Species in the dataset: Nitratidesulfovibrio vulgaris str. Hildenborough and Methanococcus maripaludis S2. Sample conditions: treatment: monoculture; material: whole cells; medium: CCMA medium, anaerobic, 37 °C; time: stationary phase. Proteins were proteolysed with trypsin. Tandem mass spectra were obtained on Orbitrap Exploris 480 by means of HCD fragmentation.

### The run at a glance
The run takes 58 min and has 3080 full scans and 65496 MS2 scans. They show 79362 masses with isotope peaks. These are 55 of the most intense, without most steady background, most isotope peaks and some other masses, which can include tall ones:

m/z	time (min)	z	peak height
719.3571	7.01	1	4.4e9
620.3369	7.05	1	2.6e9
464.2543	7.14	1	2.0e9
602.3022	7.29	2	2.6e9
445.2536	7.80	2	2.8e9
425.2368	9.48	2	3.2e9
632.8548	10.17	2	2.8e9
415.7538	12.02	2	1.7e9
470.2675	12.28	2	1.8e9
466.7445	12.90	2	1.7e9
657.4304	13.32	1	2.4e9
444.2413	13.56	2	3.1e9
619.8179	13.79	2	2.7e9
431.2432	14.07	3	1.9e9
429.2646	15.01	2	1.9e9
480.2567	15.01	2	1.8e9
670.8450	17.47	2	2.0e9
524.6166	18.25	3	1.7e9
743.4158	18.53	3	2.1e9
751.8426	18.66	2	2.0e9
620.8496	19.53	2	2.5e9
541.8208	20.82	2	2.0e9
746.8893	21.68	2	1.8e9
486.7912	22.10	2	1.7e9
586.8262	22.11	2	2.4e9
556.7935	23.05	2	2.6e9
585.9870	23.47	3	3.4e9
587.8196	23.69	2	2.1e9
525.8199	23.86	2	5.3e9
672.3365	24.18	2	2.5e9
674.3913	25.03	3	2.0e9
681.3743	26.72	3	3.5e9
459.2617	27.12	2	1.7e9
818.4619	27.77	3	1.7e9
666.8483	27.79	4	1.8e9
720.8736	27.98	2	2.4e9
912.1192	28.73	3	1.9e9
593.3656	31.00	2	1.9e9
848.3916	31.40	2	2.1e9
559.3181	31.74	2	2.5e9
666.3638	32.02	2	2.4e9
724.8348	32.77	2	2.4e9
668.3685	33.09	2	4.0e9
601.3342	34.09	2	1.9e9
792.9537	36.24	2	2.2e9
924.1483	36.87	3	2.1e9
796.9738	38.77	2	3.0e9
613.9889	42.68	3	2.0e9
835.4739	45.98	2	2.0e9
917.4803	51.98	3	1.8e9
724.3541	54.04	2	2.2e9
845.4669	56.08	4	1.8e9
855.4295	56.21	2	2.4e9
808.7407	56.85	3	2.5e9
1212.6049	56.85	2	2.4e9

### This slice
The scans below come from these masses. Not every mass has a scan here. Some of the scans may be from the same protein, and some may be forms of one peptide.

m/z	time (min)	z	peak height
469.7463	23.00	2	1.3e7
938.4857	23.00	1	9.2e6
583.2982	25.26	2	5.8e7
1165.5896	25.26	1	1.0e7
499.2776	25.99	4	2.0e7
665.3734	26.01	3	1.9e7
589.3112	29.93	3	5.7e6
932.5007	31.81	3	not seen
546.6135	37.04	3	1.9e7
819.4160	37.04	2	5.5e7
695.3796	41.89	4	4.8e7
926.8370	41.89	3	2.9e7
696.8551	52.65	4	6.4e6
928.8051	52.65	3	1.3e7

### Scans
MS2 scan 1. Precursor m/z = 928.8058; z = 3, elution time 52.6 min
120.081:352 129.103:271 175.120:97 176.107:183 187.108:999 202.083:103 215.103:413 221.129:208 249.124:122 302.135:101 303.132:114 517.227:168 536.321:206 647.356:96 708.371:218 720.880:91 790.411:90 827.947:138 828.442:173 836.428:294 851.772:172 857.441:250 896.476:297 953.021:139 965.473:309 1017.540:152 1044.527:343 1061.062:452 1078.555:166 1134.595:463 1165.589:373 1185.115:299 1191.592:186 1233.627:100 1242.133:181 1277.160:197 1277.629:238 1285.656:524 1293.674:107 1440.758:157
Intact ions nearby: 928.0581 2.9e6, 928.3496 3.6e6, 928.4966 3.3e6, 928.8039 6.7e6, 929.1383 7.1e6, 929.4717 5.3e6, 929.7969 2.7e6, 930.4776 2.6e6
Likeliest peptide: DVSNTFSELHTIFKSLEQGDFTIR, probability 99%
Fragment assignments:
120.081  immonium F
175.120  y1
187.108  a2
202.083  internal SN
215.103  b2
221.129  internal TF-CO
249.124  internal TF
302.135  b3
303.132  internal SNT
517.227  b5
536.321  y4
708.371  y6
720.880  y12^2
827.947  y14^2
828.442  y14^2 13C
836.428  y7
857.441  y22^3
896.476  y15^2
953.021  y16^2
965.473  y8
1017.540  y17^2
1061.062  y18^2
1078.555  y9
1134.595  y19^2
1165.589  y10
1185.115  y20^2
1233.627  y21-NH3^2
1242.133  y21^2
1285.656  y22^2
1293.674  y11
1440.758  y12

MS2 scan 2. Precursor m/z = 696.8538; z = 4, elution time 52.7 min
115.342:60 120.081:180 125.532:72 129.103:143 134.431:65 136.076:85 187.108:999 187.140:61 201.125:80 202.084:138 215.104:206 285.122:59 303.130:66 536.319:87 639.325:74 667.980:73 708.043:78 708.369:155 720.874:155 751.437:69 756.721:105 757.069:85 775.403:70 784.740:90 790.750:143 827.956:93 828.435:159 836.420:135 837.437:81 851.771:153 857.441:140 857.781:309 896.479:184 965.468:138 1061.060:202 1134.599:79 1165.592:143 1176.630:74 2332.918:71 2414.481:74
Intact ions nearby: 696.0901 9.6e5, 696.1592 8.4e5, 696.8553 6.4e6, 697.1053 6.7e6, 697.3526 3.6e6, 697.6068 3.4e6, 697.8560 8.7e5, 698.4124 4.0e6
The same neutral mass as scan 1, in a different charge state and at about the same time. Recurring here: that scan's y8, y10, y12^2, y14^2, y15^2, y18^2, y19^2 and y22^3.
Likeliest peptide: DVSNTFSELHTIFKSLEQGDFTIR, probability 99%
Fragment assignments:
120.081  immonium F
187.108  a2
201.125  internal SL
202.084  internal SN
215.104  b2
285.122  internal SNT-H2O
303.130  internal SNT
536.319  y4
708.369  y6
720.874  y12^2
756.721  y19^3
827.956  y14^2
828.435  y21^3
836.420  y7
857.441  y22^3
857.781  y22^3 13C
896.479  y15^2
965.468  y8
1061.060  y18^2
1134.599  y19^2
1165.592  y10

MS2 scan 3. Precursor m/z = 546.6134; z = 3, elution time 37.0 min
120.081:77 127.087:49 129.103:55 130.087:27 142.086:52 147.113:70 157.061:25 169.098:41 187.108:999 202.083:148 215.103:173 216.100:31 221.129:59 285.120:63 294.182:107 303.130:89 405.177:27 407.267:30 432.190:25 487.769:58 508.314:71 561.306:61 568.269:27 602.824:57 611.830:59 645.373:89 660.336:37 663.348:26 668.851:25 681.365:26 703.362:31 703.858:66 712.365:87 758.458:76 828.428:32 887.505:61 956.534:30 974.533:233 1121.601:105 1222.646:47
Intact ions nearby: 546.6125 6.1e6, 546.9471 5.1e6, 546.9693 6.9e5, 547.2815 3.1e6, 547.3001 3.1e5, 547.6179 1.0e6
Against scan 2, the neutral mass is about 1146.57 Da lighter. Recurring here: that scan's b2. Moved by the same mass, divided by the ion's charge: scan 2's y18^2 to 487.769 (y8^2 here), y19^2 to 561.306 (y9^2 here).
Likeliest peptide: DVSNTFSELHTIFK, probability 99%
Fragment assignments:
120.081  immonium F
129.103  y1-H2O
130.087  y1-NH3
147.113  y1
187.108  a2
202.083  internal SN
215.103  b2
216.100  internal NT
285.120  internal SNT-H2O
294.182  y2
303.130  internal SNT
407.267  y3
487.769  y8^2
508.314  y4
561.306  y9^2
602.824  y10-H2O^2
611.830  y10^2
645.373  y5
660.336  y11-NH3^2
668.851  y11^2
703.362  y12-H2O^2
703.858  y12-NH3^2
712.365  y12^2
758.458  y6
887.505  y7
974.533  y8
1121.601  y9
1222.646  y10

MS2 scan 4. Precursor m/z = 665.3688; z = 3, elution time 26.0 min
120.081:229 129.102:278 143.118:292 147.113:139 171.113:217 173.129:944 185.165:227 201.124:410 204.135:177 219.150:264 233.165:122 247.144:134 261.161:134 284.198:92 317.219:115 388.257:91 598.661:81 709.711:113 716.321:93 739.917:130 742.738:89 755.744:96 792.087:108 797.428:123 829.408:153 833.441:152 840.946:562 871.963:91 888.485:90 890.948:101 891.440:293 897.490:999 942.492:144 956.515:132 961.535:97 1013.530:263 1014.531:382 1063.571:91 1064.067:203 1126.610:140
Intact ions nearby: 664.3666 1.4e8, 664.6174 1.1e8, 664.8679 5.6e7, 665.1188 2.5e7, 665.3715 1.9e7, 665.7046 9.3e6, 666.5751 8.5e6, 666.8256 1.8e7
Likeliest peptide: TVISDFEKLKKDENSLK, probability 90%
Fragment assignments:
120.081  immonium F
129.102  y1-H2O
147.113  y1
173.129  a2
201.124  b2
598.661  y15^3
739.917  y12^2
797.428  y13^2
833.441  y7
840.946  y14^2
888.485  y15-H2O^2
897.490  y15^2
961.535  y8

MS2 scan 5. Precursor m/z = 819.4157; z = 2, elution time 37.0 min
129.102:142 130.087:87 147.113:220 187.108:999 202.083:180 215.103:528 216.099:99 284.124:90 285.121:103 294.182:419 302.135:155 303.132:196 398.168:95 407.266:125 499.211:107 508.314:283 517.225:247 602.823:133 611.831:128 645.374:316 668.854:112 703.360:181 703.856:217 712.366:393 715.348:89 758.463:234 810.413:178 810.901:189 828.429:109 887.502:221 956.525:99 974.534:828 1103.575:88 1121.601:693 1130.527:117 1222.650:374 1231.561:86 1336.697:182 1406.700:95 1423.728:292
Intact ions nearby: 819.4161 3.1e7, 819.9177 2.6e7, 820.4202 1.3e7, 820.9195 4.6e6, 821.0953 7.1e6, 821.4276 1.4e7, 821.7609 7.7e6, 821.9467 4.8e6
Same neutral mass as scan 3, in a different charge state and at about the same time. Recurring here: that scan's y6, y7, y8, y9, y10, y10^2, y11^2 and y12^2.
Likeliest peptide: DVSNTFSELHTIFK, probability 99%
Fragment assignments:
129.102  y1-H2O
130.087  y1-NH3
147.113  y1
187.108  a2
202.083  internal SN
215.103  b2
216.099  internal NT
284.124  b3-H2O
285.121  internal SNT-H2O
294.182  y2
302.135  b3
303.132  internal SNT
398.168  b4-H2O
407.266  y3
499.211  b5-H2O
508.314  y4
517.225  b5
602.823  y10-H2O^2
611.831  y10^2
645.374  y5
668.854  y11^2
703.360  y12-H2O^2
703.856  y12-NH3^2
712.366  y12^2
758.463  y6
810.413  precursor-H2O^2
810.901  precursor-NH3^2
887.502  y7
956.525  y8-H2O
974.534  y8
1121.601  y9
1222.650  y10
1231.561  b11
1336.697  y11
1406.700  y12-NH3
1423.728  y12

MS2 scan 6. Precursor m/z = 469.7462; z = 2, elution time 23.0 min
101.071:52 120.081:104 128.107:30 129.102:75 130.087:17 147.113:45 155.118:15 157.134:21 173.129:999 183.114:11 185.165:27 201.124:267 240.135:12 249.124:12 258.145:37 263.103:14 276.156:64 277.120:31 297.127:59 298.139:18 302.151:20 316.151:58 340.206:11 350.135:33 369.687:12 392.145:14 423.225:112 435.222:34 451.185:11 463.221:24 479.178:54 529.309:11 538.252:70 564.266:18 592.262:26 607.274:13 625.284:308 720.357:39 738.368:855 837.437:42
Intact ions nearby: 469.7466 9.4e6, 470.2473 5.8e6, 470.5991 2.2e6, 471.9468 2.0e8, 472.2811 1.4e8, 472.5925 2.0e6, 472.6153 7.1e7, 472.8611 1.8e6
Against scan 4, this peptide measures about 1055.61 Da lighter. The peaks in common include that scan's b2 and y1. Moved by the same mass, divided by the ion's charge: scan 4's y15^2 to 369.687 (y6^2 here).
Likeliest peptide: TVISDFEK, probability 99%
Fragment assignments:
120.081  immonium F
129.102  y1-H2O
130.087  y1-NH3
147.113  y1
173.129  a2
183.114  b2-H2O
201.124  b2
249.124  internal FE-CO
258.145  y2-H2O
263.103  internal DF
276.156  y2
277.120  internal FE
298.139  internal ISD-H2O
316.151  internal ISD
350.135  internal SDF
369.687  y6^2
392.145  internal DFE
423.225  y3
463.221  internal ISDF
479.178  internal SDFE
538.252  y4
607.274  y5-H2O
625.284  y5
720.357  y6-H2O
738.368  y6
837.437  y7

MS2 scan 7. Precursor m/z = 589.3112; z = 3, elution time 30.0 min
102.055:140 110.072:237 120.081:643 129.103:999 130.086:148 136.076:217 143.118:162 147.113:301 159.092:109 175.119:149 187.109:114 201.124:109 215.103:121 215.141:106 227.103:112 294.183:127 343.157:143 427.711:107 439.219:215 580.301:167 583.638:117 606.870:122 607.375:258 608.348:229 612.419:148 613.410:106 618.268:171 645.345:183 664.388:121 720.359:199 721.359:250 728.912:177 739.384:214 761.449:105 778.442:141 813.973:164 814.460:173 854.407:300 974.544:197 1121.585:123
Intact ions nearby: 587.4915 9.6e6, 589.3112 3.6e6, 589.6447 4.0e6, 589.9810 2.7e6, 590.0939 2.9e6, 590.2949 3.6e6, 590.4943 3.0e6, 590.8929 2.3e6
Compared with scan 3, this peptide measures about 128.09 Da heavier. The peaks in common include that scan's y1, y2, y8 and y9.
Likeliest peptide: KDVSNTFSELHTIFK, probability 90%
Fragment assignments:
102.055  immonium E
110.072  immonium H
120.081  immonium F
129.103  y1-H2O
130.086  y1-NH3
147.113  y1
227.103  b2-NH3
294.183  y2
583.638  precursor-NH3^3
974.544  y8
1121.585  y9

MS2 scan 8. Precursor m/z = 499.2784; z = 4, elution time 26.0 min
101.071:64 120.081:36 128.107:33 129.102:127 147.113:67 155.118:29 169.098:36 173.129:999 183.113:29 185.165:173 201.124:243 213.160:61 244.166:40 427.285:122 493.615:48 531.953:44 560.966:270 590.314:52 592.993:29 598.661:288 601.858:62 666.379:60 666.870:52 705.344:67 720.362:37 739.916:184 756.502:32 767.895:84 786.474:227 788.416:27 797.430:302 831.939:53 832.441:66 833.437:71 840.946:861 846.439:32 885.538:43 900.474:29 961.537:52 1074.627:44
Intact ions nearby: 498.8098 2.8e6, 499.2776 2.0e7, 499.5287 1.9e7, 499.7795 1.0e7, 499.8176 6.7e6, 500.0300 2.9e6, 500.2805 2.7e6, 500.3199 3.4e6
Same neutral mass as scan 4, at another charge and at about the same time. Recurring here: scan 4's b2, y1, y7, y8, y12^2, y13^2, y14^2 and y15^3.
Likeliest peptide: TVISDFEKLKKDENSLK, probability 99%
Fragment assignments:
120.081  immonium F
129.102  y1-H2O
147.113  y1
173.129  a2
183.113  b2-H2O
185.165  internal VI-CO
201.124  b2
213.160  internal VI
493.615  y12^3
531.953  y13^3
560.966  y14^3
590.314  y5
598.661  y15^3
601.858  y10^2
666.379  y11^2
705.344  y6
739.916  y12^2
788.416  y13-H2O^2
797.430  y13^2
831.939  y14-H2O^2
832.441  y14-NH3^2
833.437  y7
840.946  y14^2
961.537  y8
1074.627  y9

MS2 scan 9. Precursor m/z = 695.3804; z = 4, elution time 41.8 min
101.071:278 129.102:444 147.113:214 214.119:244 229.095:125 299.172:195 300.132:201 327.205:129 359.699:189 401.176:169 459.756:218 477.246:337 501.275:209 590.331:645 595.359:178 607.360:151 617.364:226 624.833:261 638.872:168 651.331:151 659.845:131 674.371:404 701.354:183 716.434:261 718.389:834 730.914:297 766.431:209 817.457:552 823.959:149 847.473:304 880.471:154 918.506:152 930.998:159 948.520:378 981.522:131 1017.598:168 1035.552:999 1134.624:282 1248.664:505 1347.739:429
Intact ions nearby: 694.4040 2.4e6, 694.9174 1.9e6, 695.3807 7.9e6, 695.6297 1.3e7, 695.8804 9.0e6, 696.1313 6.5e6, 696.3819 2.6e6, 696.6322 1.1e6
Likeliest peptide: KYNALQVTTNNAIVNVSTMVNDLKK, probability 99%
Fragment assignments:
101.071  immonium Q
129.102  y1-H2O
147.113  y1
214.119  internal VN
229.095  internal NN
299.172  internal NAL
300.132  internal NNA
327.205  internal IVN
359.699  b6^2
401.176  internal TNNA
459.756  b8^2
477.246  b4
501.275  b9-H2O^2
590.331  b5
617.364  y5
624.833  y11^2
651.331  b12-NH3^2
659.845  b12^2
674.371  y12^2
716.434  y6
718.389  b6
730.914  y13^2
766.431  y14^2
817.457  b7
847.473  y7
880.471  y16^2
918.506  b8
930.998  y17^2
948.520  y8
981.522  y18^2
1035.552  y9
1134.624  y10
1248.664  y11
1347.739  y12

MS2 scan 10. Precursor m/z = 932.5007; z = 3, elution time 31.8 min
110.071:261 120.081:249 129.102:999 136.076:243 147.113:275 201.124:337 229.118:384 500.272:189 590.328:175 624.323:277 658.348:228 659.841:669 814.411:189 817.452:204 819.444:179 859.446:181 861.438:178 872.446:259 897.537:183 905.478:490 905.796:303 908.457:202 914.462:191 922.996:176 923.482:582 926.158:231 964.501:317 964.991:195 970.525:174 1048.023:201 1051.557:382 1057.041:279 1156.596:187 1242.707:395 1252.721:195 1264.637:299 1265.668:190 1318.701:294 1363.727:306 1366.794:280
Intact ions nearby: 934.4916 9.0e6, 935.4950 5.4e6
Likeliest peptide: KYNALQVTTNNAIVNVSTM[+15.9949]VNDLKK with an M+1 precursor, probability 90%
Fragment assignments:
129.102  y1-H2O
136.076  immonium Y
147.113  y1
590.328  b5
624.323  b11^2
659.841  b12^2
814.411  b15-NH3^2
817.452  b7
926.158  precursor-H2O^3
964.501  y8
1051.557  y9
1264.637  y11
1318.701  b12
1363.727  y12

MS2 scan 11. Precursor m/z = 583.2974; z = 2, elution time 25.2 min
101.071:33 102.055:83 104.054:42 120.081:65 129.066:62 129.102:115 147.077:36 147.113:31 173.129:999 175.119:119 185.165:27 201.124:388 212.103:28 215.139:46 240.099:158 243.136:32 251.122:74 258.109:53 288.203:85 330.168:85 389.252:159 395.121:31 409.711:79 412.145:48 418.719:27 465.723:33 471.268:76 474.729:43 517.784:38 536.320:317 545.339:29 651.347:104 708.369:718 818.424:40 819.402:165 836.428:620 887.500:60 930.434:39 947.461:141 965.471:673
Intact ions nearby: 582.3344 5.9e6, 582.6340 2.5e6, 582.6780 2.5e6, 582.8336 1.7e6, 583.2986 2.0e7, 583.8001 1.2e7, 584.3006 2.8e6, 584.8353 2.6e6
Relative to scan 2, the neutral mass is about 1618.81 Da lighter. Recurring here: scan 2's y4, y6, y7 and y8.
Likeliest peptide: SLEQGDFTIR, probability 99%
Fragment assignments:
101.071  immonium Q
102.055  immonium E
120.081  immonium F
173.129  a2
175.119  y1
201.124  b2
215.139  internal TI
240.099  internal EQ-H2O
243.136  internal LE
258.109  internal EQ
288.203  y2
330.168  b3
389.252  y3
409.711  y7-H2O^2
418.719  y7^2
474.729  y8-NH3^2
536.320  y4
651.347  y5
708.369  y6
818.424  y7-H2O
819.402  y7-NH3
836.428  y7
947.461  y8-H2O
965.471  y8

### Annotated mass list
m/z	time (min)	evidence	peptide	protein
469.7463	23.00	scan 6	TVISDFEK	Methyl-accepting chemotaxis protein (MCP) (Q6LYQ9)
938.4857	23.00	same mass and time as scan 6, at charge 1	TVISDFEK	Methyl-accepting chemotaxis protein (MCP) (Q6LYQ9)
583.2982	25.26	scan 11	SLEQGDFTIR	Methyl-accepting chemotaxis protein (MCP) (Q6LYQ9)
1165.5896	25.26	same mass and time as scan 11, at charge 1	SLEQGDFTIR	Methyl-accepting chemotaxis protein (MCP) (Q6LYQ9)
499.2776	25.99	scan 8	TVISDFEKLKKDENSLK	Methyl-accepting chemotaxis protein (MCP) (Q6LYQ9)
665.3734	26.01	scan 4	TVISDFEKLKKDENSLK	Methyl-accepting chemotaxis protein (MCP) (Q6LYQ9)
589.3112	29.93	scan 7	KDVSNTFSELHTIFK	Methyl-accepting chemotaxis protein (MCP) (Q6LYQ9)
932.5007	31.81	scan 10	KYNALQVTTNNAIVNVSTM[+15.9949]VNDLKK with an M+1 precursor	Methyl-accepting chemotaxis protein (MCP) (Q6LYQ9)
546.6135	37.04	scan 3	DVSNTFSELHTIFK	Methyl-accepting chemotaxis protein (MCP) (Q6LYQ9)
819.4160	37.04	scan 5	DVSNTFSELHTIFK	Methyl-accepting chemotaxis protein (MCP) (Q6LYQ9)
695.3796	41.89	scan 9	KYNALQVTTNNAIVNVSTMVNDLKK	Methyl-accepting chemotaxis protein (MCP) (Q6LYQ9)
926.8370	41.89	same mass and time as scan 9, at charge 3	KYNALQVTTNNAIVNVSTMVNDLKK	Methyl-accepting chemotaxis protein (MCP) (Q6LYQ9)
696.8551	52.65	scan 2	DVSNTFSELHTIFKSLEQGDFTIR	Methyl-accepting chemotaxis protein (MCP) (Q6LYQ9)
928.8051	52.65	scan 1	DVSNTFSELHTIFKSLEQGDFTIR	Methyl-accepting chemotaxis protein (MCP) (Q6LYQ9)

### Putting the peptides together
- Scans 1, 2, 3, 4, 5, 6, 7, 8, 9, 10 and 11: 7 peptides of Methyl-accepting chemotaxis protein (MCP) (MMP0929, Q6LYQ9). These scans cover residues 103-119, 123-147 and 153-177 of its 479 residues.